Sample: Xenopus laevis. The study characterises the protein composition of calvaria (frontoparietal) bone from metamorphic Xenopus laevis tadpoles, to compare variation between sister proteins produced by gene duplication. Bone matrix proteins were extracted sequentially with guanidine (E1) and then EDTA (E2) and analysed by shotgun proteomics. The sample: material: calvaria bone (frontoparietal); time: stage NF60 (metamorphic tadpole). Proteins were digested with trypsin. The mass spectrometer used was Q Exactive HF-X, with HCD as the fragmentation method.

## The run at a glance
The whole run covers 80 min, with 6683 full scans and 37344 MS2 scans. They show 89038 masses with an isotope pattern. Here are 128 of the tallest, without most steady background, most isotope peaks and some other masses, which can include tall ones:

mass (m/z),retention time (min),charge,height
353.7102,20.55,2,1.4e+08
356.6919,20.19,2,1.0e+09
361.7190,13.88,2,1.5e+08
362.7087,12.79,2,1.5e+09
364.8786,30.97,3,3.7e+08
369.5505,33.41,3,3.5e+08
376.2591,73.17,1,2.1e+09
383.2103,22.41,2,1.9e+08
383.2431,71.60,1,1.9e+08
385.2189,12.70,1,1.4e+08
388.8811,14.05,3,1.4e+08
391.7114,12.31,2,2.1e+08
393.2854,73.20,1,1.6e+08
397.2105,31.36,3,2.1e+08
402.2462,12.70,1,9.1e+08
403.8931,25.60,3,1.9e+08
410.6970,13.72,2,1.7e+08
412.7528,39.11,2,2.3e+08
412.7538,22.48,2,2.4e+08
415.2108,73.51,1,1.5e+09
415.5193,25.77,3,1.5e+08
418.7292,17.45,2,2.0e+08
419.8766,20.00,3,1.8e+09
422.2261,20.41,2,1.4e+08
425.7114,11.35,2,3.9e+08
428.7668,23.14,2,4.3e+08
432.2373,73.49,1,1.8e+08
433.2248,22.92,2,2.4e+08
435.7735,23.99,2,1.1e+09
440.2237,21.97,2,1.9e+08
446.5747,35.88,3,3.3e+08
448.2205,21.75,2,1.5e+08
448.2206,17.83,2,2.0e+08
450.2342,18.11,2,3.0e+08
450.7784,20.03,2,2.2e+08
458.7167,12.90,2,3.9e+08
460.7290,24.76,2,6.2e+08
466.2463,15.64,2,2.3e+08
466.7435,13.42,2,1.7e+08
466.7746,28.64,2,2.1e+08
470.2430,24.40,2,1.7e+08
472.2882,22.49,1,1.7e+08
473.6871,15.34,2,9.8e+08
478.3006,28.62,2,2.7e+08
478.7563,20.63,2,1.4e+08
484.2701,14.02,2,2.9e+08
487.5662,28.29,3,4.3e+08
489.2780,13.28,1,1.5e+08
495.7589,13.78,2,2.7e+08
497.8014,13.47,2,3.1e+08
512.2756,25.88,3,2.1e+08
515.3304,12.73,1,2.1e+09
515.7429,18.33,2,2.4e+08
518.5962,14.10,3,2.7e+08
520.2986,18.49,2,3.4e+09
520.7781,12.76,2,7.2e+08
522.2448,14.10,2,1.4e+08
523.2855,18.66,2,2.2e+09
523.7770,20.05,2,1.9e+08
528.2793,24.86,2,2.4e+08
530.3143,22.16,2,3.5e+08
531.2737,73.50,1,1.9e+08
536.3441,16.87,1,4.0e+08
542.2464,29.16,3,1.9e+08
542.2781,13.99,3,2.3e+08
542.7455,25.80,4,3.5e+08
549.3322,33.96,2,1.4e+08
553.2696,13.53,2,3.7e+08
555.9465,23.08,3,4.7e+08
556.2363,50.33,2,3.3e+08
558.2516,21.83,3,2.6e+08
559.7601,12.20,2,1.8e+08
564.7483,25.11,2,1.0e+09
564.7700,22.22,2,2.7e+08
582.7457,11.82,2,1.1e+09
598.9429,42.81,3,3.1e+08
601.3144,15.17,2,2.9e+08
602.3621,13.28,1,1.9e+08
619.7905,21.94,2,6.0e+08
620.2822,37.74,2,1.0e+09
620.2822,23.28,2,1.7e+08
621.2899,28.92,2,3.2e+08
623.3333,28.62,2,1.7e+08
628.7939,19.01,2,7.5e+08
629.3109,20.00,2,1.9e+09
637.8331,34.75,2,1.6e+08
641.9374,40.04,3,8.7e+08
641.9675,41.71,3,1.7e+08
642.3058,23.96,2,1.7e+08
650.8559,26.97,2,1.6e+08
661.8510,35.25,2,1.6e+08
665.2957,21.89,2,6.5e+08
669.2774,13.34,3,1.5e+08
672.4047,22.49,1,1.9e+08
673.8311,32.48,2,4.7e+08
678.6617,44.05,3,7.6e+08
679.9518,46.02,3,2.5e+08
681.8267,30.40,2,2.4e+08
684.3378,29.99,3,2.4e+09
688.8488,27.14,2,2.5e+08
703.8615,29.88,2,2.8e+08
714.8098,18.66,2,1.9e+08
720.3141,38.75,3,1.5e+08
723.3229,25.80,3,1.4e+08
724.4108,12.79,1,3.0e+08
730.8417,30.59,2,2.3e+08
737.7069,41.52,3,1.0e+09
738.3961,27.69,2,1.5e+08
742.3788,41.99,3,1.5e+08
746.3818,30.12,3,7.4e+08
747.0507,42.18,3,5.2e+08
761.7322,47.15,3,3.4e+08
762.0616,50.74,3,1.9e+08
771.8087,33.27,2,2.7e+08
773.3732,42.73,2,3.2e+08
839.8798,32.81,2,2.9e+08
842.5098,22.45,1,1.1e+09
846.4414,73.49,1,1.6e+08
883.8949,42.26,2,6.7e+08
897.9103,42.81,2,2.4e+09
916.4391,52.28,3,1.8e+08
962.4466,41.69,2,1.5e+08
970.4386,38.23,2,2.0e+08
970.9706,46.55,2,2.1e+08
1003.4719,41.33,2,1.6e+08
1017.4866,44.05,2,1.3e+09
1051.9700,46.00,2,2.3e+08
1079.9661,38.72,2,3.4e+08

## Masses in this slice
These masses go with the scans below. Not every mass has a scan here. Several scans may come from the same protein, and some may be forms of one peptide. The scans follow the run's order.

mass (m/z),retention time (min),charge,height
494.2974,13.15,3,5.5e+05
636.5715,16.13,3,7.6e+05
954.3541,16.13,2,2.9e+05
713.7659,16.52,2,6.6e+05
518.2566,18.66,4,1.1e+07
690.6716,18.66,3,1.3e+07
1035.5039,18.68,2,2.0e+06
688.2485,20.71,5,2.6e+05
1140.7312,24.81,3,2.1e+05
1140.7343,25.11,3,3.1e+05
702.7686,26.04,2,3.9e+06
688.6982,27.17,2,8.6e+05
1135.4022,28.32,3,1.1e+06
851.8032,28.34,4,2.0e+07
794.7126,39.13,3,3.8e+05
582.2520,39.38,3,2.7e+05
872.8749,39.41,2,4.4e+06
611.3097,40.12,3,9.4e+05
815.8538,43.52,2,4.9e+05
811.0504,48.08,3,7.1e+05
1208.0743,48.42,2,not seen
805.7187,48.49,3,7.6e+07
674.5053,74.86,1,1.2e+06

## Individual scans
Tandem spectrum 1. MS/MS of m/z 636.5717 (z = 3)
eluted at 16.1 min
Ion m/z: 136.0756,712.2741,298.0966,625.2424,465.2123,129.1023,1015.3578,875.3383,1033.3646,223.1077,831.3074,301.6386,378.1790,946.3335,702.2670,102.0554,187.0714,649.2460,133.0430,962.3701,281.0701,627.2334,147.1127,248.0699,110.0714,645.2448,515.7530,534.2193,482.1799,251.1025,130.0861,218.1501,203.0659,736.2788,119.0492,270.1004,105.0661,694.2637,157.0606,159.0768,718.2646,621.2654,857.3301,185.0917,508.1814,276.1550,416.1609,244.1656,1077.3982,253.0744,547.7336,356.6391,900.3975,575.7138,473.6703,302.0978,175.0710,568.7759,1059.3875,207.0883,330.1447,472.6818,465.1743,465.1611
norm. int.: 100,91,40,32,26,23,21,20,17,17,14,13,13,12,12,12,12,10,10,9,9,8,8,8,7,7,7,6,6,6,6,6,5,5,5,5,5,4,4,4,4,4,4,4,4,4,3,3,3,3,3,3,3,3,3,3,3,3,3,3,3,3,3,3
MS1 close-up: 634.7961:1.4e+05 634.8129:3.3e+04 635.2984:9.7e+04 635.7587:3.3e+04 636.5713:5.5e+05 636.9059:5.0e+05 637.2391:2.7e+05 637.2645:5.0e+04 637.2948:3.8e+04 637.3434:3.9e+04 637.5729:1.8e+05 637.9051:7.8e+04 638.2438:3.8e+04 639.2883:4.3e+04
Assigned peaks:
m/z 147.1127: y1+ +K
m/z 218.1501: y2+ +A
m/z 378.1790: y3+ +C[Carbamidomethyl]
m/z 465.2123: y4+ +S
m/z 625.2424: y5+ +C[Carbamidomethyl]
m/z 712.2741: y6+ +S
m/z 356.6391: y6++
m/z 875.3383: y7+ +Y
m/z 962.3701: y8+ +S
m/z 1077.3982: y9+ +D
m/z 298.0966: b2+ +C[Carbamidomethyl]H
m/z 482.1799: b4+ +PS
m/z 645.2448: b5+ +Y
m/z 702.2670: b6+ +G
m/z 831.3074: b7+ +E
m/z 416.1609: b7++
m/z 946.3335: b8+ +D
m/z 473.6703: b8++
m/z 1033.3646: b9+ +S
m/z 129.1023: y1-H2O+
m/z 130.0861: y1-NH3+
m/z 694.2637: y6-H2O+
m/z 857.3301: y7-H2O+
m/z 472.6818: y8-H2O++
m/z 1059.3875: y9-H2O+
m/z 627.2334: b5-H2O+
m/z 1015.3578: b9-H2O+
m/z 508.1814: b9-H2O++
m/z 133.0430: a1+
m/z 270.1004: a2+
m/z 159.0768: internal-GE-CO
m/z 175.0710: internal-DS-CO
m/z 185.0917: internal-PS
m/z 187.0714: internal-GE
m/z 203.0659: internal-DS
m/z 223.1077: internal-SY-CO
m/z 248.0699: internal-SC[Carbamidomethyl]
m/z 251.1025: internal-SY
m/z 302.0978: internal-GED
m/z 465.1611: internal-YGED
m/z 534.2193: internal-PSYGE
m/z 649.2460: internal-PSYGED
m/z 102.0554: E immonium
m/z 110.0714: H immonium
m/z 136.0756: Y immonium
Best hit: C[Carbamidomethyl]HPSYGEDSYSC[Carbamidomethyl]SC[Carbamidomethyl]AK
Est. probability: 0.99
Source protein: Vitamin K-dependent protein Z (proz.L, A0A1L8HH14)

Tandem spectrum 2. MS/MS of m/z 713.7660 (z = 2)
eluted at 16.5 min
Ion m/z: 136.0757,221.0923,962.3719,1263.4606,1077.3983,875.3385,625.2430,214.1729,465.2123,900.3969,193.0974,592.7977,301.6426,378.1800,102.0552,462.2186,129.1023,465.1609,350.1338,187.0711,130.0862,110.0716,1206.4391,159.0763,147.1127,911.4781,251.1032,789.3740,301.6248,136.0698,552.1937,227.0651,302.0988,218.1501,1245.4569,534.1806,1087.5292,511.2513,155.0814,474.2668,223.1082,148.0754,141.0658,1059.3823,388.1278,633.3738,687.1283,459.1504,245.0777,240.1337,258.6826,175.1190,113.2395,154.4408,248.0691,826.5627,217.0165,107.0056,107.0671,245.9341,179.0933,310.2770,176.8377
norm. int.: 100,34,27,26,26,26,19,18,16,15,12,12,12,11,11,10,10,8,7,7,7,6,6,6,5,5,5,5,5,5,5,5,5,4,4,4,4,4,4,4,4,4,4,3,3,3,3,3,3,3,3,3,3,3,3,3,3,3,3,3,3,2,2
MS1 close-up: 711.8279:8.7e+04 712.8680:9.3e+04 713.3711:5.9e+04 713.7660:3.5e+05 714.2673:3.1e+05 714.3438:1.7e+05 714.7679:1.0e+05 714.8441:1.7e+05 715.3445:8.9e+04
Compared with scan 1, this peptide measures about 481.18 Da lighter. The peaks in common include that scan's y1+, y2+, y3+, y4+, y5+, y7+, y8+ and y9+. Moved by the same mass: that scan's b6+ to 221.0923 (b2+ here), b7+ to 350.1338 (b3+ here), b8+ to 465.1609 (b4+ here), b9+ to 552.1937 (b5+ here).
Assigned peaks:
m/z 147.1127: y1+ +K
m/z 218.1501: y2+ +A
m/z 378.1800: y3+ +C[Carbamidomethyl]
m/z 465.2123: y4+ +S
m/z 625.2430: y5+ +C[Carbamidomethyl]
m/z 875.3385: y7+ +YS
m/z 962.3719: y8+ +S
m/z 1077.3983: y9+ +D
m/z 1206.4391: y10+ +E
m/z 1263.4606: y11+ +G
m/z 221.0923: b2+ +YG
m/z 350.1338: b3+ +E
m/z 465.1609: b4+ +D
m/z 552.1937: b5+ +S
m/z 129.1023: y1-H2O+
m/z 130.0862: y1-NH3+
m/z 1059.3823: y9-H2O+
m/z 1245.4569: y11-H2O+
m/z 534.1806: b5-H2O+
m/z 193.0974: a2+
m/z 159.0763: internal-GE-CO
m/z 187.0711: internal-GE
m/z 223.1082: internal-SY-CO
m/z 227.0651: internal-ED-H2O
m/z 245.0777: internal-ED
m/z 248.0691: internal-SC[Carbamidomethyl]
m/z 251.1032: internal-SY
m/z 302.0988: internal-GED
m/z 102.0552: E immonium
m/z 136.0757: Y immonium
Best hit: YGEDSYSC[Carbamidomethyl]SC[Carbamidomethyl]AK
Est. probability: 0.99
Source protein: Vitamin K-dependent protein Z (proz.L, A0A1L8HH14)

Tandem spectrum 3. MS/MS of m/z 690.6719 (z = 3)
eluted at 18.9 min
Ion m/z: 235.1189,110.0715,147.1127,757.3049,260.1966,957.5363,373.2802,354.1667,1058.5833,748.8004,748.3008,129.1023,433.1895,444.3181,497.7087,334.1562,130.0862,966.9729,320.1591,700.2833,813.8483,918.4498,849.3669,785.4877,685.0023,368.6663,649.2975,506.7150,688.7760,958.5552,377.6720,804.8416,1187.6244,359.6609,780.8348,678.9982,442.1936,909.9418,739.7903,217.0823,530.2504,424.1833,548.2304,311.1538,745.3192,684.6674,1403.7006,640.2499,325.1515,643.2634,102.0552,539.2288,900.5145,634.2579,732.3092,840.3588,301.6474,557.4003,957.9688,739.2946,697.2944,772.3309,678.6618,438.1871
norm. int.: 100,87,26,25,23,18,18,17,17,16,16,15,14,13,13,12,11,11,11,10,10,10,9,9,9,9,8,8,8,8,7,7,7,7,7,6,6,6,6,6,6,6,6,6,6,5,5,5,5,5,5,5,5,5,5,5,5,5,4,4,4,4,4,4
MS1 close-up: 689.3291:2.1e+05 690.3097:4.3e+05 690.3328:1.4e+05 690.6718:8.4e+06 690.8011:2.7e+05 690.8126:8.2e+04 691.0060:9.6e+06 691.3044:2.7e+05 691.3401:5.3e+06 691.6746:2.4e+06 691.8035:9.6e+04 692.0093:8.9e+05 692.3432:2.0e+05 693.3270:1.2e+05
Assigned peaks:
m/z 147.1127: y1+ +K
m/z 260.1966: y2+ +L
m/z 373.2802: y3+ +L
m/z 444.3181: y4+ +A
m/z 557.4003: y5+ +L
m/z 785.4877: y7+ +NN
m/z 900.5145: y8+ +D
m/z 957.5363: y9+ +G
m/z 1058.5833: y10+ +T
m/z 1187.6244: y11+ +E
m/z 1403.7006: y13+ +SE
m/z 918.4498: y17++
m/z 966.9729: y18++ +P
m/z 235.1189: b2+ +HP
m/z 530.2504: b5+ +HTG
m/z 334.1562: b6++ +H
m/z 377.6720: b7++ +S
m/z 442.1936: b8++ +E
m/z 506.7150: b9++ +E
m/z 643.2634: b12++ +TGD
m/z 700.2833: b13++ +N
m/z 757.3049: b14++ +N
m/z 813.8483: b15++ +L
m/z 849.3669: b16++ +A
m/z 129.1023: y1-H2O+
m/z 130.0862: y1-NH3+
m/z 909.9418: y17-NH3++
m/z 957.9688: y18-H2O++
m/z 354.1667: b3-H2O+
m/z 649.2975: b6-H2O+
m/z 325.1515: b6-H2O++
m/z 368.6663: b7-H2O++
m/z 433.1895: b8-H2O++
m/z 497.7087: b9-H2O++
m/z 548.2304: b10-H2O++
m/z 634.2579: b12-H2O++
m/z 748.3008: b14-H2O++
m/z 804.8416: b15-H2O++
m/z 840.3588: b16-H2O++
m/z 684.6674: precursor-H2O+++
m/z 685.0023: precursor-NH3+++
m/z 217.0823: internal-SE
m/z 102.0552: E immonium
m/z 110.0715: H immonium
m/z 748.8004: b14-H2O++ M+1
Best hit: HPHTGHSEETGDNNLALLK
Est. probability: 0.99
Source protein: Vitamin K-dependent protein Z (proz.L, A0A1L8HH14)

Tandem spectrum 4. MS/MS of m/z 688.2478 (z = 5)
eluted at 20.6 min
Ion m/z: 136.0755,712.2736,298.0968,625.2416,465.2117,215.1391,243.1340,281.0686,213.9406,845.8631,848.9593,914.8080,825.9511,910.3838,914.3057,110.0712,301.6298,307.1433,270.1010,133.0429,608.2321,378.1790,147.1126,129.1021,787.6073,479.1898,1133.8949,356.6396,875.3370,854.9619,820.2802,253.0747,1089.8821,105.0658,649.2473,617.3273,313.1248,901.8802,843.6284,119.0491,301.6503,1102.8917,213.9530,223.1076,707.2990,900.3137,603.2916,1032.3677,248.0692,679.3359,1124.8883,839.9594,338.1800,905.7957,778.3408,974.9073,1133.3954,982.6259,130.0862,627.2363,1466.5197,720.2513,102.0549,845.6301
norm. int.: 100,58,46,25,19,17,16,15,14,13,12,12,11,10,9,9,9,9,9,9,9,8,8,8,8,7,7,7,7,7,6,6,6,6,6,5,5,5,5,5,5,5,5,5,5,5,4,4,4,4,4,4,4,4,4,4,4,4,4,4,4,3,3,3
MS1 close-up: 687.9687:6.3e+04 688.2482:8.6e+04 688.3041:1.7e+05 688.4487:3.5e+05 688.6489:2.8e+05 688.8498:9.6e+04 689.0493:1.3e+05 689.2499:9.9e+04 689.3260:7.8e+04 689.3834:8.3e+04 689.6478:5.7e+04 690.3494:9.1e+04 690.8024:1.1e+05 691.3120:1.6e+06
Against scan 1, this peptide measures about 1529.51 Da heavier. Recurring here: that scan's b2+, y1+, y3+, y4+, y5+, y6+, y6++ and y7+.
Assigned peaks:
m/z 147.1126: y1+ +K
m/z 378.1790: y3+ +C[Carbamidomethyl]A
m/z 465.2117: y4+ +S
m/z 625.2416: y5+ +C[Carbamidomethyl]
m/z 313.1248: y5++
m/z 712.2736: y6+ +S
m/z 356.6396: y6++
m/z 875.3370: y7+ +Y
m/z 298.0968: b2+ +C[Carbamidomethyl]H
m/z 914.3057: b14++
m/z 787.6073: b19+++
m/z 825.9511: b20+++ +D
m/z 854.9619: b21+++ +S
m/z 129.1021: y1-H2O+
m/z 130.0862: y1-NH3+
m/z 1466.5197: b12-CH4SO+
m/z 905.7957: b14-NH3++
m/z 133.0429: a1+
m/z 270.1010: a2+
m/z 248.0692: internal-SC[Carbamidomethyl]
m/z 649.2473: internal-PSYGED
m/z 102.0549: E immonium
m/z 110.0712: H immonium
m/z 136.0755: Y immonium
m/z 914.8080: b14++ M+1
Best hit: C[Carbamidomethyl]HPDM[Oxidation]EDGC[Carbamidomethyl]QHFC[Carbamidomethyl]HPSYGEDSYSC[Carbamidomethyl]SC[Carbamidomethyl]AK
Est. probability: 0.90
Source protein: Vitamin K-dependent protein Z (proz.L, A0A1L8HH14)

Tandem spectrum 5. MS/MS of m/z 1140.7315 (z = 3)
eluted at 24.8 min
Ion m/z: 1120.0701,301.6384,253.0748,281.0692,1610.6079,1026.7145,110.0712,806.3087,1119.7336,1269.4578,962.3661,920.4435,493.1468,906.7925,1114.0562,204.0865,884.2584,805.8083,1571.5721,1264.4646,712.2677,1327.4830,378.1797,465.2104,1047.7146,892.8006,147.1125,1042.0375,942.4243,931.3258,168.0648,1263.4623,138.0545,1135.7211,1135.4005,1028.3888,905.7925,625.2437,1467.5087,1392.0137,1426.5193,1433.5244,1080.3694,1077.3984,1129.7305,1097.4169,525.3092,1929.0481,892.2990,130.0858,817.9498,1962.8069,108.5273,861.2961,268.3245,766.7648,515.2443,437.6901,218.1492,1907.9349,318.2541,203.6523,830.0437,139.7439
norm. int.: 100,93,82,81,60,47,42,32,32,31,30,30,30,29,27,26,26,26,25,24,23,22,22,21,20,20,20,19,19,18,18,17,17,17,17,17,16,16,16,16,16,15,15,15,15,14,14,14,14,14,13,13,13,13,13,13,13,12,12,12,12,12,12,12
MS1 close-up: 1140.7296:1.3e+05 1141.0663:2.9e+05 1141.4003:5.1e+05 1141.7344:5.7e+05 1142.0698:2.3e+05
Compared with scan 4, this peptide measures about 17.03 Da lighter. The peaks in common include scan 4's y1+, y3+, y4+, y5+ and y6+. Moved by the same mass, divided by the ion's charge: scan 4's b2+ to 281.0692, b14++ to 905.7925.
Assigned peaks:
m/z 147.1125: y1+ +K
m/z 218.1492: y2+ +A
m/z 378.1797: y3+ +C[Carbamidomethyl]
m/z 465.2104: y4+ +S
m/z 625.2437: y5+ +C[Carbamidomethyl]
m/z 712.2677: y6+ +S
m/z 962.3661: y8+ +SY
m/z 1077.3984: y9+ +D
m/z 1263.4623: y11+ +GE
m/z 1426.5193: y12+ +Y
m/z 1610.6079: y14+ +PS
m/z 805.8083: y14++
m/z 281.0692: b2+ +C[Pyro-carbamidomethyl]H
m/z 493.1468: b4+ +PD
m/z 884.2584: b7+ +M[Oxidation]ED
m/z 905.7925: b14++
m/z 130.0858: y1-NH3+
m/z 253.0748: a2+
m/z 110.0712: H immonium
m/z 806.3087: y14++ M+1
m/z 1264.4646: y11+ M+1
Best hit: C[Pyro-carbamidomethyl]HPDM[Oxidation]EDGC[Carbamidomethyl]QHFC[Carbamidomethyl]HPSYGEDSYSC[Carbamidomethyl]SC[Carbamidomethyl]AK
Est. probability: 0.70
Alternative assignments: other - 0.30
Source protein: Vitamin K-dependent protein Z (proz.L, A0A1L8HH14), if the peptide is right

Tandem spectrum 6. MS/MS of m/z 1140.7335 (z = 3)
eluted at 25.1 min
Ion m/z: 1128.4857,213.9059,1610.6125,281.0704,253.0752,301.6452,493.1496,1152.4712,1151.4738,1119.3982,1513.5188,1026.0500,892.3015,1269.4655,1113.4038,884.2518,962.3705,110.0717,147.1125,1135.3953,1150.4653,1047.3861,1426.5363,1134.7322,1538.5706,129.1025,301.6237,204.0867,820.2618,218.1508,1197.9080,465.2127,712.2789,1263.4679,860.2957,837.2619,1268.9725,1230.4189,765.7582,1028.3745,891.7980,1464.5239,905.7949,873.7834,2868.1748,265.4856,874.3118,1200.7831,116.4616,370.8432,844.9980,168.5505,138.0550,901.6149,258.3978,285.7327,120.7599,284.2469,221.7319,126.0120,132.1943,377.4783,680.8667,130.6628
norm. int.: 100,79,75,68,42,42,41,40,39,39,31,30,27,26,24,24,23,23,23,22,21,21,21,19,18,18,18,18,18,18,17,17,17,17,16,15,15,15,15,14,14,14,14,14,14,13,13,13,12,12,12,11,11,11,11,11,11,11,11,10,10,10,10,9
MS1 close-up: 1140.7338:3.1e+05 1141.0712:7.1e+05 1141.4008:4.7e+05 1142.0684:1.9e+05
Assigned peaks:
m/z 147.1125: y1+ +K
m/z 218.1508: y2+ +A
m/z 465.2127: y4+ +SC[Carbamidomethyl]
m/z 712.2789: y6+ +SC[Carbamidomethyl]
m/z 962.3705: y8+ +SY
m/z 1263.4679: y11+ +GED
m/z 1426.5363: y12+ +Y
m/z 1610.6125: y14+ +PS
m/z 1268.9725: y21++
m/z 1464.5239: y24++ +M[Oxidation]ED
m/z 1047.3861: y26+++ +PD
m/z 281.0704: b2+ +C[Pyro-carbamidomethyl]H
m/z 493.1496: b4+ +PD
m/z 884.2518: b7+ +M[Oxidation]ED
m/z 837.2619: b13++
m/z 905.7949: b14++ +H
m/z 129.1025: y1-H2O+
m/z 820.2618: b7-CH4SO+
m/z 253.0752: a2+
m/z 1119.3982: precursor-CH4SO+++
m/z 1134.7322: precursor-H2O+++
m/z 110.0717: H immonium
m/z 1269.4655: y21++ M+1
Best hit: C[Pyro-carbamidomethyl]HPDM[Oxidation]EDGC[Carbamidomethyl]QHFC[Carbamidomethyl]HPSYGEDSYSC[Carbamidomethyl]SC[Carbamidomethyl]AK
Est. probability: 0.40
Alternative assignments: other - 0.60
Source protein: Vitamin K-dependent protein Z (proz.L, A0A1L8HH14), if the peptide is right

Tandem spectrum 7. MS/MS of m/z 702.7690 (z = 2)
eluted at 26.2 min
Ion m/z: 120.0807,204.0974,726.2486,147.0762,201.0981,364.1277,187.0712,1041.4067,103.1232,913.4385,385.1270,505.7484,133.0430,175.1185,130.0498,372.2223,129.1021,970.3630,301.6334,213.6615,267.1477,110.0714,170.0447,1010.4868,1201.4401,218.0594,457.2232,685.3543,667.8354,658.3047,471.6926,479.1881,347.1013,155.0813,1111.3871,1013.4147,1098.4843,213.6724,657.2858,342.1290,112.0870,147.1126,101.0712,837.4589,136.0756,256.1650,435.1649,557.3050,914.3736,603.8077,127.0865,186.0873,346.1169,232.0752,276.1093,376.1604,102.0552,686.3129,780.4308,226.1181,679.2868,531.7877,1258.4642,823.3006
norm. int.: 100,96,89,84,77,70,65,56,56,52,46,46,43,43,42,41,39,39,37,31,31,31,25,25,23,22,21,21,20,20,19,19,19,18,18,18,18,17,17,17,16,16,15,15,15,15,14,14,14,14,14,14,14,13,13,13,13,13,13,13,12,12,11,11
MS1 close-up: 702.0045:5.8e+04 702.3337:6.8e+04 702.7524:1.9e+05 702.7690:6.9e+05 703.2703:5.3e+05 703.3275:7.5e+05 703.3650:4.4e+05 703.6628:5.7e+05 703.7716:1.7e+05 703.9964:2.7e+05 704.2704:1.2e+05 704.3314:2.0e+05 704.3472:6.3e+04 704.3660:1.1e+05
Assigned peaks:
m/z 147.0762: y1+ +Q
m/z 204.0974: y2+ +G
m/z 364.1277: y3+ +C[Carbamidomethyl]
m/z 435.1649: y4+ +A
m/z 679.2868: y6+ +PF
m/z 385.1270: b3+ +SC[Carbamidomethyl]H
m/z 726.2486: b6+ +PED
m/z 823.3006: b7+ +P
m/z 970.3630: b8+ +F
m/z 1041.4067: b9+ +A
m/z 1201.4401: b10+ +C[Carbamidomethyl]
m/z 1258.4642: b11+ +G
m/z 130.0498: y1-NH3+
m/z 186.0873: y2-H2O+
m/z 187.0712: y2-NH3+
m/z 346.1169: y3-H2O+
m/z 347.1013: y3-NH3+
m/z 1013.4147: a9+
m/z 218.0594: internal-C[Carbamidomethyl]G
m/z 232.0752: internal-AC[Carbamidomethyl]
m/z 342.1290: internal-PED
m/z 479.1881: internal-HPED
m/z 657.2858: internal-PEDPFA
m/z 101.0712: Q immonium
m/z 102.0552: E immonium
m/z 110.0714: H immonium
m/z 120.0807: F immonium
m/z 133.0430: C(cam) immonium
Best hit: SC[Carbamidomethyl]HPEDPFAC[Carbamidomethyl]GQ
Est. probability: 0.99
Source protein: Vitamin K-dependent protein Z (proz.L, A0A1L8HH14)

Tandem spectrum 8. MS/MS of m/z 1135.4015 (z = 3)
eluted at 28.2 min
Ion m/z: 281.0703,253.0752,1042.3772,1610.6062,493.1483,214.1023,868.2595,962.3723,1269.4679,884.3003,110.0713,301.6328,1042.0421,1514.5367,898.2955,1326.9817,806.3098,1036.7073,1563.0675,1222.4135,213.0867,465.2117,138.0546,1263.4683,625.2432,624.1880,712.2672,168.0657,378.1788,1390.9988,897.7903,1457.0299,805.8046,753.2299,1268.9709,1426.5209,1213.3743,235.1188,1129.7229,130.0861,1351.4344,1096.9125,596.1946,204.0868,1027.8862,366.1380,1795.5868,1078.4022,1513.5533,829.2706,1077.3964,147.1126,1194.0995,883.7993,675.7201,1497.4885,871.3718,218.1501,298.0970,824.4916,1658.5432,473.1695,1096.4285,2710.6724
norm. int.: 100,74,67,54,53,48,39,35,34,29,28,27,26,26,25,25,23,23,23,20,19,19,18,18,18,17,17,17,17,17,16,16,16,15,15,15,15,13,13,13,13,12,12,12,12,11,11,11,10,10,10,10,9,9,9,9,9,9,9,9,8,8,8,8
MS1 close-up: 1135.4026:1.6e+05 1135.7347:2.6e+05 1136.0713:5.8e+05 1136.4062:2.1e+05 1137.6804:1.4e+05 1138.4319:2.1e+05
Relative to scan 4, the neutral mass is about 33.02 Da lighter. Recurring here: scan 4's y1+, y3+, y4+, y5+ and y6+. Moved by the same mass, divided by the ion's charge: scan 4's b14++ to 897.7903.
Assigned peaks:
m/z 147.1126: y1+ +K
m/z 218.1501: y2+ +A
m/z 378.1788: y3+ +C[Carbamidomethyl]
m/z 465.2117: y4+ +S
m/z 625.2432: y5+ +C[Carbamidomethyl]
m/z 712.2672: y6+ +S
m/z 962.3723: y8+ +SY
m/z 1077.3964: y9+ +D
m/z 1263.4683: y11+ +GE
m/z 1426.5209: y12+ +Y
m/z 1513.5533: y13+ +S
m/z 1610.6062: y14+ +P
m/z 805.8046: y14++
m/z 1027.8862: y17++ +FC[Carbamidomethyl]H
m/z 1096.4285: y18++ +H
m/z 1268.9709: y21++ +GC[Carbamidomethyl]Q
m/z 1390.9988: y23++ +ED
m/z 1042.0421: y26+++ +PDM
m/z 281.0703: b2+ +C[Pyro-carbamidomethyl]H
m/z 493.1483: b4+ +PD
m/z 624.1880: b5+ +M
m/z 753.2299: b6+ +E
m/z 868.2595: b7+ +D
m/z 1213.3743: b10+ +GC[Carbamidomethyl]Q
m/z 675.7201: b11++ +H
m/z 1497.4885: b12+ +F
m/z 829.2706: b13++ +C[Carbamidomethyl]
m/z 897.7903: b14++ +H
m/z 130.0861: y1-NH3+
m/z 473.1695: y8-NH3++
m/z 253.0752: a2+
m/z 596.1946: a5+
m/z 1129.7229: precursor-NH3+++
m/z 213.0867: internal-PD
m/z 235.1188: internal-HP
m/z 298.0970: internal-C[Carbamidomethyl]H
m/z 110.0713: H immonium
m/z 806.3098: y14++ M+1
m/z 898.2955: b14++ M+1
m/z 1042.3772: y26+++ M+1
m/z 1078.4022: y9+ M+1
m/z 1269.4679: y21++ M+1
Best hit: C[Pyro-carbamidomethyl]HPDMEDGC[Carbamidomethyl]QHFC[Carbamidomethyl]HPSYGEDSYSC[Carbamidomethyl]SC[Carbamidomethyl]AK
Est. probability: 0.75
Alternative assignments: other - 0.25
Source protein: Vitamin K-dependent protein Z (proz.L, A0A1L8HH14), if the peptide is right

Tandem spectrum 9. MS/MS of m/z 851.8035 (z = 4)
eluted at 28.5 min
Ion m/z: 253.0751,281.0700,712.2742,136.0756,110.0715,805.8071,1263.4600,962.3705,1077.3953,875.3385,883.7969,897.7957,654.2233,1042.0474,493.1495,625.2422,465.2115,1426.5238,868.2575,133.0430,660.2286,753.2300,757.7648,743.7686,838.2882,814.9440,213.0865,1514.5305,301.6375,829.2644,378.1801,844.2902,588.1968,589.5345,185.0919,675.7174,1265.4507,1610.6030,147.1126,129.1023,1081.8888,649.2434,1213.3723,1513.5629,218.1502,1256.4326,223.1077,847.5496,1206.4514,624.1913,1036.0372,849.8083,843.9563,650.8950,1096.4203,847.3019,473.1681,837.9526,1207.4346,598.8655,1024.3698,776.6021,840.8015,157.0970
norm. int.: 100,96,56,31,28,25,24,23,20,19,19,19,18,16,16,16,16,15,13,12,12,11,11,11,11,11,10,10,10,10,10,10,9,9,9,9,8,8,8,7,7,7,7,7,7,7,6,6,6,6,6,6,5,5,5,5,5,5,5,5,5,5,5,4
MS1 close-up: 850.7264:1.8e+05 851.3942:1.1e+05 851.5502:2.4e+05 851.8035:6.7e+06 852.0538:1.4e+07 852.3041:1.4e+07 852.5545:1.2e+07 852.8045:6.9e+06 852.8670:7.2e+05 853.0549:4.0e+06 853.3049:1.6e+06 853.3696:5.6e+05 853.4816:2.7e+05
Against scan 4, this peptide measures about 33.02 Da lighter. Shared peaks include that scan's y1+, y3+, y4+, y5+, y6+ and y7+. Moved by the same mass, divided by the ion's charge: scan 4's b14++ to 897.7957, b19+++ to 776.6021, b20+++ to 814.9440, b21+++ to 843.9563.
Assigned peaks:
m/z 147.1126: y1+ +K
m/z 218.1502: y2+ +A
m/z 378.1801: y3+ +C[Carbamidomethyl]
m/z 465.2115: y4+ +S
m/z 625.2422: y5+ +C[Carbamidomethyl]
m/z 712.2742: y6+ +S
m/z 875.3385: y7+ +Y
m/z 962.3705: y8+ +S
m/z 1077.3953: y9+ +D
m/z 1263.4600: y11+ +GE
m/z 1426.5238: y12+ +Y
m/z 1513.5629: y13+ +S
m/z 1610.6030: y14+ +P
m/z 805.8071: y14++
m/z 1096.4203: y18++
m/z 1042.0474: y26+++
m/z 281.0700: b2+ +C[Pyro-carbamidomethyl]H
m/z 493.1495: b4+ +PD
m/z 624.1913: b5+ +M
m/z 753.2300: b6+ +E
m/z 868.2575: b7+ +D
m/z 1213.3723: b10+ +GC[Carbamidomethyl]Q
m/z 675.7174: b11++ +H
m/z 829.2644: b13++ +FC[Carbamidomethyl]
m/z 897.7957: b14++ +H
m/z 598.8655: b14+++
m/z 660.2286: b16+++ +PS
m/z 776.6021: b19+++ +YGE
m/z 814.9440: b20+++ +D
m/z 843.9563: b21+++ +S
m/z 129.1023: y1-H2O+
m/z 1256.4326: b21-H2O++
m/z 253.0751: a2+
m/z 847.3019: precursor-H2O++++
m/z 847.5496: precursor-NH3++++
m/z 157.0970: internal-PS-CO
m/z 185.0919: internal-PS
m/z 213.0865: internal-PD
m/z 473.1681: internal-PDME
m/z 588.1968: internal-PDMED
m/z 649.2434: internal-PSYGED
m/z 110.0715: H immonium
m/z 133.0430: C(cam) immonium
m/z 136.0756: Y immonium
m/z 844.2902: b21+++ M+1
Best hit: C[Pyro-carbamidomethyl]HPDMEDGC[Carbamidomethyl]QHFC[Carbamidomethyl]HPSYGEDSYSC[Carbamidomethyl]SC[Carbamidomethyl]AK
Est. probability: 0.75
Alternative assignments: other - 0.25
Source protein: Vitamin K-dependent protein Z (proz.L, A0A1L8HH14), if the peptide is right

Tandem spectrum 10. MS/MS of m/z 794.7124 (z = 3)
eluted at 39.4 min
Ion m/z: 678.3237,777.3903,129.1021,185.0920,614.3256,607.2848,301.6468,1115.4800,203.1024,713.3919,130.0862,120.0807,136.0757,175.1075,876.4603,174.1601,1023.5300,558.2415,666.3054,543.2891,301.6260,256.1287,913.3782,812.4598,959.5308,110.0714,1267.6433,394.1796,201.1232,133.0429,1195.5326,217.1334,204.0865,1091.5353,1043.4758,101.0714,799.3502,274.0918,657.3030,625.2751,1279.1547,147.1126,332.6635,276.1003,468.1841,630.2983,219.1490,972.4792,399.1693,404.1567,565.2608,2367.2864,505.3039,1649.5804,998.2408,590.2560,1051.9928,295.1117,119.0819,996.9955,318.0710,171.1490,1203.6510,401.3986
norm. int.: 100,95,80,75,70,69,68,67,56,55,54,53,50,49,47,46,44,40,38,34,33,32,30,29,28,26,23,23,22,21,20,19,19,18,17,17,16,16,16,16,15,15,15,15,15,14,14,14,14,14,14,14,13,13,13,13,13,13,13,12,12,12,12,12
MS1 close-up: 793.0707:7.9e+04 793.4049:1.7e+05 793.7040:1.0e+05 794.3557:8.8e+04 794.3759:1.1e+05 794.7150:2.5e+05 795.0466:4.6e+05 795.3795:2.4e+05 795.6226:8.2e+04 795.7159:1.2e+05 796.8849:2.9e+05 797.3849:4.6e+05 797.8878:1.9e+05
Assigned peaks:
m/z 147.1126: y1+ +K
m/z 607.2848: y5+
m/z 678.3237: y6+ +A
m/z 777.3903: y7+ +V
m/z 876.4603: y8+ +V
m/z 1023.5300: y9+ +F
m/z 1267.6433: y11+ +PF
m/z 203.1024: b2+ +TT
m/z 1115.4800: b10+
m/z 558.2415: b10++
m/z 129.1021: y1-H2O+
m/z 130.0862: y1-NH3+
m/z 543.2891: y5-CH4SO+
m/z 590.2560: y5-NH3+
m/z 614.3256: y6-CH4SO+
m/z 713.3919: y7-CH4SO+
m/z 812.4598: y8-CH4SO+
m/z 959.5308: y9-CH4SO+
m/z 1203.6510: y11-CH4SO+
m/z 185.0920: b2-H2O+
m/z 256.1287: b3-H2O+
m/z 175.1075: a2+
m/z 201.1232: internal-IS
m/z 276.1003: internal-M[Oxidation]Q
m/z 404.1567: internal-M[Oxidation]QQ
m/z 468.1841: internal-SEHN
m/z 101.0714: Q immonium
m/z 110.0714: H immonium
m/z 120.0807: F immonium
m/z 133.0429: C(cam) immonium
Best hit: TTATC[Carbamidomethyl]ISEHNPFFVVAGM[Oxidation]QQK
Est. probability: 0.90
Source protein: Vitamin K-dependent protein Z (proz.L, A0A1L8HH14)

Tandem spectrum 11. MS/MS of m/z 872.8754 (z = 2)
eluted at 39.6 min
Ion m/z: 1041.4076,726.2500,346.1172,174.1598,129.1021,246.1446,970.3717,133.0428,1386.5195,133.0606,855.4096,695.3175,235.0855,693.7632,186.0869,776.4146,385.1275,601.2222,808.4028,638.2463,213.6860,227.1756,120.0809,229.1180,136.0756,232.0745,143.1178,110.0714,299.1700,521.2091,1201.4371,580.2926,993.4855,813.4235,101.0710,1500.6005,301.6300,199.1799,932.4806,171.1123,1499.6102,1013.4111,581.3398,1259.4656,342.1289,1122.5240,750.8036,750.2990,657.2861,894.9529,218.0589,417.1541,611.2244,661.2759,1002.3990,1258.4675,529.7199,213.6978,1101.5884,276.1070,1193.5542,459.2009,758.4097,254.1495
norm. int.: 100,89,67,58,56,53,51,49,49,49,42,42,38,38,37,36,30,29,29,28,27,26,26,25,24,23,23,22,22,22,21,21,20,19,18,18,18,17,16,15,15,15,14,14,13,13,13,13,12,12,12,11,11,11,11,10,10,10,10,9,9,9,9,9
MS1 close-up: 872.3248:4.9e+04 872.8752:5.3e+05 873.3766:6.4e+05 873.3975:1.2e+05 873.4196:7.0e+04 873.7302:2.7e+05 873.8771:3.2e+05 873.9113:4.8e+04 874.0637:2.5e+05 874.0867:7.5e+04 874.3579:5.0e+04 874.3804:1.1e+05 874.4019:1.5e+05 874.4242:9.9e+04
Compared with scan 7, the neutral mass is about 340.21 Da heavier. Recurring here: that scan's b3+, b6+, b8+, b9+, b10+ and b11+.
Assigned peaks:
m/z 133.0606: y1+ +N
m/z 246.1446: y2+ +L
m/z 385.1275: b3+ +SC[Carbamidomethyl]H
m/z 611.2244: b5+ +PE
m/z 726.2500: b6+ +D
m/z 970.3717: b8+ +PF
m/z 1041.4076: b9+ +A
m/z 521.2091: b9++
m/z 1201.4371: b10+ +C[Carbamidomethyl]
m/z 601.2222: b10++
m/z 1258.4675: b11+ +G
m/z 1386.5195: b12+ +Q
m/z 693.7632: b12++
m/z 1499.6102: b13+ +I
m/z 750.2990: b13++
m/z 229.1180: y2-NH3+
m/z 1013.4111: a9+
m/z 299.1700: internal-GQI
m/z 342.1289: internal-PED
m/z 346.1172: internal-C[Carbamidomethyl]GQ
m/z 417.1541: internal-AC[Carbamidomethyl]GQ
m/z 459.2009: internal-C[Carbamidomethyl]GQI
m/z 657.2861: internal-PEDPFA
m/z 661.2759: internal-PFAC[Carbamidomethyl]GQ
m/z 101.0710: Q immonium
m/z 110.0714: H immonium
m/z 120.0809: F immonium
m/z 133.0428: C(cam) immonium
m/z 750.8036: b13++ M+1
m/z 1259.4656: b11+ M+1
Best hit: SC[Carbamidomethyl]HPEDPFAC[Carbamidomethyl]GQILN
Est. probability: 0.99
Source protein: Vitamin K-dependent protein Z (proz.L, A0A1L8HH14)

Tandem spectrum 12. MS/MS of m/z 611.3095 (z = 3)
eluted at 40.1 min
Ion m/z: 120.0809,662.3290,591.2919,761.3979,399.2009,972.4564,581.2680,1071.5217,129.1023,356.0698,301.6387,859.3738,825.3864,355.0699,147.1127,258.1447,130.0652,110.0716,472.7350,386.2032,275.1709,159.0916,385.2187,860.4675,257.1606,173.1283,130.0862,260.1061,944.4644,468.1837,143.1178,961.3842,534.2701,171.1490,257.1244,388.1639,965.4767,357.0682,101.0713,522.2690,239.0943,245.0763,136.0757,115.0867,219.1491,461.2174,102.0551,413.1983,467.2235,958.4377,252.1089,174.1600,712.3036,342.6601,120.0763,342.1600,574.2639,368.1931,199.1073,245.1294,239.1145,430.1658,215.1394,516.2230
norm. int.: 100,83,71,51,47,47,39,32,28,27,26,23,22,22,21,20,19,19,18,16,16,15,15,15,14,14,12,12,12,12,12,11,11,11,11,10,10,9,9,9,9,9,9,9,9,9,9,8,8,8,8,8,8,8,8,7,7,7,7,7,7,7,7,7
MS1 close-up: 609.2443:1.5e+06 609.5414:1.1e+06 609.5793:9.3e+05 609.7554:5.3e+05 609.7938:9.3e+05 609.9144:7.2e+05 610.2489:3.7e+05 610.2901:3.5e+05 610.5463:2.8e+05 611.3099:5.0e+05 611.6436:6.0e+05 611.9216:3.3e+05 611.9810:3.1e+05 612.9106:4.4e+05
Assigned peaks:
m/z 147.1127: y1+ +K
m/z 275.1709: y2+ +Q
m/z 534.2701: y4+ +MQ
m/z 591.2919: y5+ +G
m/z 662.3290: y6+ +A
m/z 761.3979: y7+ +V
m/z 860.4675: y8+ +V
m/z 467.2235: b4+
m/z 581.2680: b5+ +N
m/z 825.3864: b7+ +PF
m/z 413.1983: b7++
m/z 972.4564: b8+ +F
m/z 1071.5217: b9+ +V
m/z 129.1023: y1-H2O+
m/z 130.0862: y1-NH3+
m/z 257.1606: y2-H2O+
m/z 258.1447: y2-NH3+
m/z 385.2187: y3-H2O+
m/z 386.2032: y3-NH3+
m/z 574.2639: y5-NH3+
m/z 173.1283: a2+
m/z 944.4644: a8+
m/z 245.1294: internal-PF
m/z 252.1089: internal-HN
m/z 257.1244: internal-QQ
m/z 260.1061: internal-MQ
m/z 388.1639: internal-MQQ
m/z 468.1837: internal-SEHN
m/z 101.0713: Q immonium
m/z 102.0551: E immonium
m/z 110.0716: H immonium
m/z 120.0809: F immonium
Best hit: ISEHNPFFVVAGMQQK
Est. probability: 0.99
Source protein: Vitamin K-dependent protein Z (proz.L, A0A1L8HH14)

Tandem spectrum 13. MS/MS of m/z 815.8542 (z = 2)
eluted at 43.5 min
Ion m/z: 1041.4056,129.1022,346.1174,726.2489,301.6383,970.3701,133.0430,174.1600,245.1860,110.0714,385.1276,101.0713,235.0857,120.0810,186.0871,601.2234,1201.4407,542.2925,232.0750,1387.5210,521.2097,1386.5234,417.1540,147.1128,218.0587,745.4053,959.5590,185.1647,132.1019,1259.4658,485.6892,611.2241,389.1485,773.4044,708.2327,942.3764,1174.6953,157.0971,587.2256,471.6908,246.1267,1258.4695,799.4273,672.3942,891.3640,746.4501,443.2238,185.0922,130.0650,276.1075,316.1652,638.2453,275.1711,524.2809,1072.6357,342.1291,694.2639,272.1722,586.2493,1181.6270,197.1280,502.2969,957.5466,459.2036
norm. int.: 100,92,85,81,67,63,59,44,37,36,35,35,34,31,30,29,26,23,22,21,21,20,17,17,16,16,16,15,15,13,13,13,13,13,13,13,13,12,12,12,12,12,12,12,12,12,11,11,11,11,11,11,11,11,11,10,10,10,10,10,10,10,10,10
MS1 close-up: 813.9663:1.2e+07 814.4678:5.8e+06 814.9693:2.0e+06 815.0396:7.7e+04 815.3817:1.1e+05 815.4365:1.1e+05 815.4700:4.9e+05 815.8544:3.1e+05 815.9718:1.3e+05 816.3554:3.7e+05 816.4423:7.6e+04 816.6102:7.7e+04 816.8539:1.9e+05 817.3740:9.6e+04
Relative to scan 11, this peptide measures about 114.04 Da lighter. The peaks in common include scan 11's b6+, b8+, b9+, b9++, b10+, b10++, b11+ and b12+. Moved by the same mass: scan 11's y2+ to 132.1019 (y1+ here).
Assigned peaks:
m/z 132.1019: y1+ +L
m/z 245.1860: y2+ +I
m/z 385.1276: b3+ +SC[Carbamidomethyl]H
m/z 611.2241: b5+ +PE
m/z 726.2489: b6+ +D
m/z 970.3701: b8+ +PF
m/z 485.6892: b8++
m/z 1041.4056: b9+ +A
m/z 521.2097: b9++
m/z 1201.4407: b10+ +C[Carbamidomethyl]
m/z 601.2234: b10++
m/z 1258.4695: b11+ +G
m/z 1386.5234: b12+ +Q
m/z 708.2327: b6-H2O+
m/z 942.3764: a8+
m/z 316.1652: internal-PFA
m/z 342.1291: internal-PED
m/z 346.1174: internal-C[Carbamidomethyl]GQ
m/z 417.1540: internal-AC[Carbamidomethyl]GQ
m/z 459.2036: internal-C[Carbamidomethyl]GQI
m/z 586.2493: internal-PEDPF
m/z 101.0713: Q immonium
m/z 110.0714: H immonium
m/z 120.0810: F immonium
m/z 133.0430: C(cam) immonium
m/z 1259.4658: b11+ M+1
m/z 1387.5210: b12+ M+1
Best hit: SC[Carbamidomethyl]HPEDPFAC[Carbamidomethyl]GQIL
Est. probability: 0.99
Source protein: Vitamin K-dependent protein Z (proz.L, A0A1L8HH14)

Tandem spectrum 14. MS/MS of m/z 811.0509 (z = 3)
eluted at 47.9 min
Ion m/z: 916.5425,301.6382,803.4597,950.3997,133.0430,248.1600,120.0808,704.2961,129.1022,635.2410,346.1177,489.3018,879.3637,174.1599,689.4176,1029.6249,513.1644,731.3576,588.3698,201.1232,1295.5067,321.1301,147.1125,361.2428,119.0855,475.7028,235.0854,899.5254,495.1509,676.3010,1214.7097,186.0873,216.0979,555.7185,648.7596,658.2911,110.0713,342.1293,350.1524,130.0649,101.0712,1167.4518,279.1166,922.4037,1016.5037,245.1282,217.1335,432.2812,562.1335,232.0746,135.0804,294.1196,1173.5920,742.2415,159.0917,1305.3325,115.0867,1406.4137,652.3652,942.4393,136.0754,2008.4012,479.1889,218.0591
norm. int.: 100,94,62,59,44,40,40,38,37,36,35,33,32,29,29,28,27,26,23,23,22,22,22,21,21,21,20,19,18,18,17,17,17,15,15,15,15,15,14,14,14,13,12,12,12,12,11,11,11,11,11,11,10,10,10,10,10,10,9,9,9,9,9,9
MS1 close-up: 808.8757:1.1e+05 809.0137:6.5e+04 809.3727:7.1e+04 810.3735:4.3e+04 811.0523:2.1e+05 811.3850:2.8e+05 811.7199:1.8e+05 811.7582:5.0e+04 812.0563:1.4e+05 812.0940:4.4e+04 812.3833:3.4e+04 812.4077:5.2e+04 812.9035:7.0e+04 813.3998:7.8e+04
Assigned peaks:
m/z 147.1125: y1+ +K
m/z 248.1600: y2+ +T
m/z 361.2428: y3+ +I
m/z 432.2812: y4+ +A
m/z 489.3018: y5+ +G
m/z 588.3698: y6+ +V
m/z 689.4176: y7+ +T
m/z 803.4597: y8+ +N
m/z 916.5425: y9+ +L
m/z 1029.6249: y10+ +I
m/z 1214.7097: y12+ +GQ
m/z 742.2415: b6+
m/z 129.1022: y1-H2O+
m/z 899.5254: y9-NH3+
m/z 342.1293: internal-EDP
m/z 346.1177: internal-C[Carbamidomethyl]GQ
m/z 101.0712: Q immonium
m/z 110.0713: H immonium
m/z 120.0808: F immonium
m/z 133.0430: C(cam) immonium
Best hit: SC[Carbamidomethyl]HP[Oxidation]EDPFAC[Carbamidomethyl]GQILNTVGAITK
Est. probability: 0.50
Alternative assignments: SC[Carbamidomethyl]H[Oxidation]PEDPFAC[Carbamidomethyl]GQILNTVGAITK - 0.20; other - 0.30
These differ only in where the modification sits.
Source protein: Vitamin K-dependent protein Z (proz.L, A0A1L8HH14), if the peptide is right

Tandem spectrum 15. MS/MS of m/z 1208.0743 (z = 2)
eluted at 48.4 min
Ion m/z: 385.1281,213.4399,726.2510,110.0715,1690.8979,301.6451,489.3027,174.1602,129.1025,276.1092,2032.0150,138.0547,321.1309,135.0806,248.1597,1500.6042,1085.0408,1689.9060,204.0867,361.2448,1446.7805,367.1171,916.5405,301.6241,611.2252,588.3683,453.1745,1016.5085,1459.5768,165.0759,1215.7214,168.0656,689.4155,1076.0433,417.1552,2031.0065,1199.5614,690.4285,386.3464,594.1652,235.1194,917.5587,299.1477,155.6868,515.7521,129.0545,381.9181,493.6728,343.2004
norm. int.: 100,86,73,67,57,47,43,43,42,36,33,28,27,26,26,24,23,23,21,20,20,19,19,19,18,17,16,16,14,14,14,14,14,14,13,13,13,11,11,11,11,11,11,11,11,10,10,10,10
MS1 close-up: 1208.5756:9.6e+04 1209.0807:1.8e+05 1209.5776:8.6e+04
Compared with scan 11, this peptide measures about 670.40 Da heavier. Shared peaks include that scan's b3+, b5+ and b6+. Shifted by that mass: that scan's y2+ to 916.5405 (y9+ here).
Assigned peaks:
m/z 248.1597: y2+ +TK
m/z 361.2448: y3+ +I
m/z 489.3027: y5+ +GA
m/z 588.3683: y6+ +V
m/z 689.4155: y7+ +T
m/z 916.5405: y9+ +LN
m/z 1689.9060: y16+
m/z 2031.0065: y19+ +PED
m/z 385.1281: b3+ +SC[Carbamidomethyl]H
m/z 611.2252: b5+ +PE
m/z 726.2510: b6+ +D
m/z 129.1025: y1-H2O+
m/z 1076.0433: y20-NH3++
m/z 367.1171: b3-H2O+
m/z 1199.5614: precursor-NH3++
m/z 417.1552: internal-AC[Carbamidomethyl]GQ
m/z 110.0715: H immonium
Best hit: SC[Carbamidomethyl]HPEDPFAC[Carbamidomethyl]GQILNTVGAITK
Est. probability: 0.90
Source protein: Vitamin K-dependent protein Z (proz.L, A0A1L8HH14)

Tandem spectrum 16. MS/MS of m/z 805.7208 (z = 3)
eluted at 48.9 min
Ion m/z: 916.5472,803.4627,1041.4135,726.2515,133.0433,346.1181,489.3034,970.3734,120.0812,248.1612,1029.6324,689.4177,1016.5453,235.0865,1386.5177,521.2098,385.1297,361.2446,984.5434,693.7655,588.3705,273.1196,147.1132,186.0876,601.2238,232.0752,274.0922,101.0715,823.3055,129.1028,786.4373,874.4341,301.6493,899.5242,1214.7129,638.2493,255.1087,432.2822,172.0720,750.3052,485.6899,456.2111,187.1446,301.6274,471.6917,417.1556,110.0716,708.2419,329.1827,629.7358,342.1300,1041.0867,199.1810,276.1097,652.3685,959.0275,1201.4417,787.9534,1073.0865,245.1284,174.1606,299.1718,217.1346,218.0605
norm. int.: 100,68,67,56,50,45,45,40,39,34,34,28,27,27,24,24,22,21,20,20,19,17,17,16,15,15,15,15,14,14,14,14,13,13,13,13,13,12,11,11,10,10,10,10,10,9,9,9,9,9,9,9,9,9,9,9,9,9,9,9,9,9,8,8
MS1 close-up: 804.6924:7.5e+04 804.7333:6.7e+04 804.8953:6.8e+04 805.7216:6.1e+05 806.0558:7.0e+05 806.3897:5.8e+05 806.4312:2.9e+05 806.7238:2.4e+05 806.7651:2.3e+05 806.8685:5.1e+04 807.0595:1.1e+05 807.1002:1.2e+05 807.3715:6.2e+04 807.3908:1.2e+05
Same neutral mass as scan 15, at another charge. Recurring here: scan 15's b3+, b6+, y2+, y3+, y5+, y6+, y7+ and y9+.
Assigned peaks:
m/z 147.1132: y1+ +K
m/z 248.1612: y2+ +T
m/z 361.2446: y3+ +I
m/z 432.2822: y4+ +A
m/z 489.3034: y5+ +G
m/z 588.3705: y6+ +V
m/z 689.4177: y7+ +T
m/z 803.4627: y8+ +N
m/z 916.5472: y9+ +L
m/z 1029.6324: y10+ +I
m/z 1214.7129: y12+ +GQ
m/z 385.1297: b3+ +SC[Carbamidomethyl]H
m/z 726.2515: b6+ +PED
m/z 823.3055: b7+ +P
m/z 970.3734: b8+ +F
m/z 485.6899: b8++
m/z 1041.4135: b9+ +A
m/z 521.2098: b9++
m/z 1201.4417: b10+ +C[Carbamidomethyl]
m/z 601.2238: b10++
m/z 629.7358: b11++ +G
m/z 1386.5177: b12+ +Q
m/z 693.7655: b12++
m/z 750.3052: b13++ +I
m/z 129.1028: y1-H2O+
m/z 786.4373: y8-NH3+
m/z 899.5242: y9-NH3+
m/z 708.2419: b6-H2O+
m/z 186.0876: internal-GQ
m/z 217.1346: internal-PF-CO
m/z 218.0605: internal-C[Carbamidomethyl]G
m/z 232.0752: internal-AC[Carbamidomethyl]
m/z 245.1284: internal-PF
m/z 299.1718: internal-GQI
m/z 329.1827: internal-LNT
m/z 342.1300: internal-PED
m/z 346.1181: internal-C[Carbamidomethyl]GQ
m/z 417.1556: internal-AC[Carbamidomethyl]GQ
m/z 101.0715: Q immonium
m/z 110.0716: H immonium
m/z 120.0812: F immonium
m/z 133.0433: C(cam) immonium
Best hit: SC[Carbamidomethyl]HPEDPFAC[Carbamidomethyl]GQILNTVGAITK
Est. probability: 0.99
Source protein: Vitamin K-dependent protein Z (proz.L, A0A1L8HH14)

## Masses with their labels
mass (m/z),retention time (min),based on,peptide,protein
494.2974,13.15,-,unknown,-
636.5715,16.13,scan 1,C[Carbamidomethyl]HPSYGEDSYSC[Carbamidomethyl]SC[Carbamidomethyl]AK,proz.L
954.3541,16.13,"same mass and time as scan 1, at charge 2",C[Carbamidomethyl]HPSYGEDSYSC[Carbamidomethyl]SC[Carbamidomethyl]AK,proz.L
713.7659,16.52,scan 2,YGEDSYSC[Carbamidomethyl]SC[Carbamidomethyl]AK,proz.L
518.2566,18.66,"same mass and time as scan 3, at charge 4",HPHTGHSEETGDNNLALLK,proz.L
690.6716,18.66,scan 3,HPHTGHSEETGDNNLALLK,proz.L
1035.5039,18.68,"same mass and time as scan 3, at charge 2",HPHTGHSEETGDNNLALLK,proz.L
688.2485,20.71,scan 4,C[Carbamidomethyl]HPDM[Oxidation]EDGC[Carbamidomethyl]QHFC[Carbamidomethyl]HPSYGEDSYSC[Carbamidomethyl]SC[Carbamidomethyl]AK,proz.L
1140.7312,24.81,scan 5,C[Pyro-carbamidomethyl]HPDM[Oxidation]EDGC[Carbamidomethyl]QHFC[Carbamidomethyl]HPSYGEDSYSC[Carbamidomethyl]SC[Carbamidomethyl]AK (uncertain),"proz.L, if the peptide is right"
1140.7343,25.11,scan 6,C[Pyro-carbamidomethyl]HPDM[Oxidation]EDGC[Carbamidomethyl]QHFC[Carbamidomethyl]HPSYGEDSYSC[Carbamidomethyl]SC[Carbamidomethyl]AK (only a guess),"proz.L, if the peptide is right"
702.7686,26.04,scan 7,SC[Carbamidomethyl]HPEDPFAC[Carbamidomethyl]GQ,proz.L
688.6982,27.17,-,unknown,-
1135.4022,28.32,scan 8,C[Pyro-carbamidomethyl]HPDMEDGC[Carbamidomethyl]QHFC[Carbamidomethyl]HPSYGEDSYSC[Carbamidomethyl]SC[Carbamidomethyl]AK (uncertain),"proz.L, if the peptide is right"
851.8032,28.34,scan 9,C[Pyro-carbamidomethyl]HPDMEDGC[Carbamidomethyl]QHFC[Carbamidomethyl]HPSYGEDSYSC[Carbamidomethyl]SC[Carbamidomethyl]AK (uncertain),"proz.L, if the peptide is right"
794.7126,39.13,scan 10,TTATC[Carbamidomethyl]ISEHNPFFVVAGM[Oxidation]QQK,proz.L
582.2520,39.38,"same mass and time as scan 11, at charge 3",SC[Carbamidomethyl]HPEDPFAC[Carbamidomethyl]GQILN,proz.L
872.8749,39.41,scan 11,SC[Carbamidomethyl]HPEDPFAC[Carbamidomethyl]GQILN,proz.L
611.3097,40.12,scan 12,ISEHNPFFVVAGMQQK,proz.L
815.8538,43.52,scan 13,SC[Carbamidomethyl]HPEDPFAC[Carbamidomethyl]GQIL,proz.L
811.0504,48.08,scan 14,SC[Carbamidomethyl]HP[Oxidation]EDPFAC[Carbamidomethyl]GQILNTVGAITK (only a guess),"proz.L, if the peptide is right"
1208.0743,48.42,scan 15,SC[Carbamidomethyl]HPEDPFAC[Carbamidomethyl]GQILNTVGAITK,proz.L
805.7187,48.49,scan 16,SC[Carbamidomethyl]HPEDPFAC[Carbamidomethyl]GQILNTVGAITK,proz.L
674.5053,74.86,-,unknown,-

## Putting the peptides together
- Scans 1, 2, 3, 4, 7, 10, 11, 12, 13, 15 and 16: 10 peptides of Vitamin K-dependent protein Z (proz.L, A0A1L8HH14). These scans cover residues 129-156, 166-187, 224-244 and 259-277 of its 415 residues. Scans 5, 6, 8, 9 and 14 may belong here too.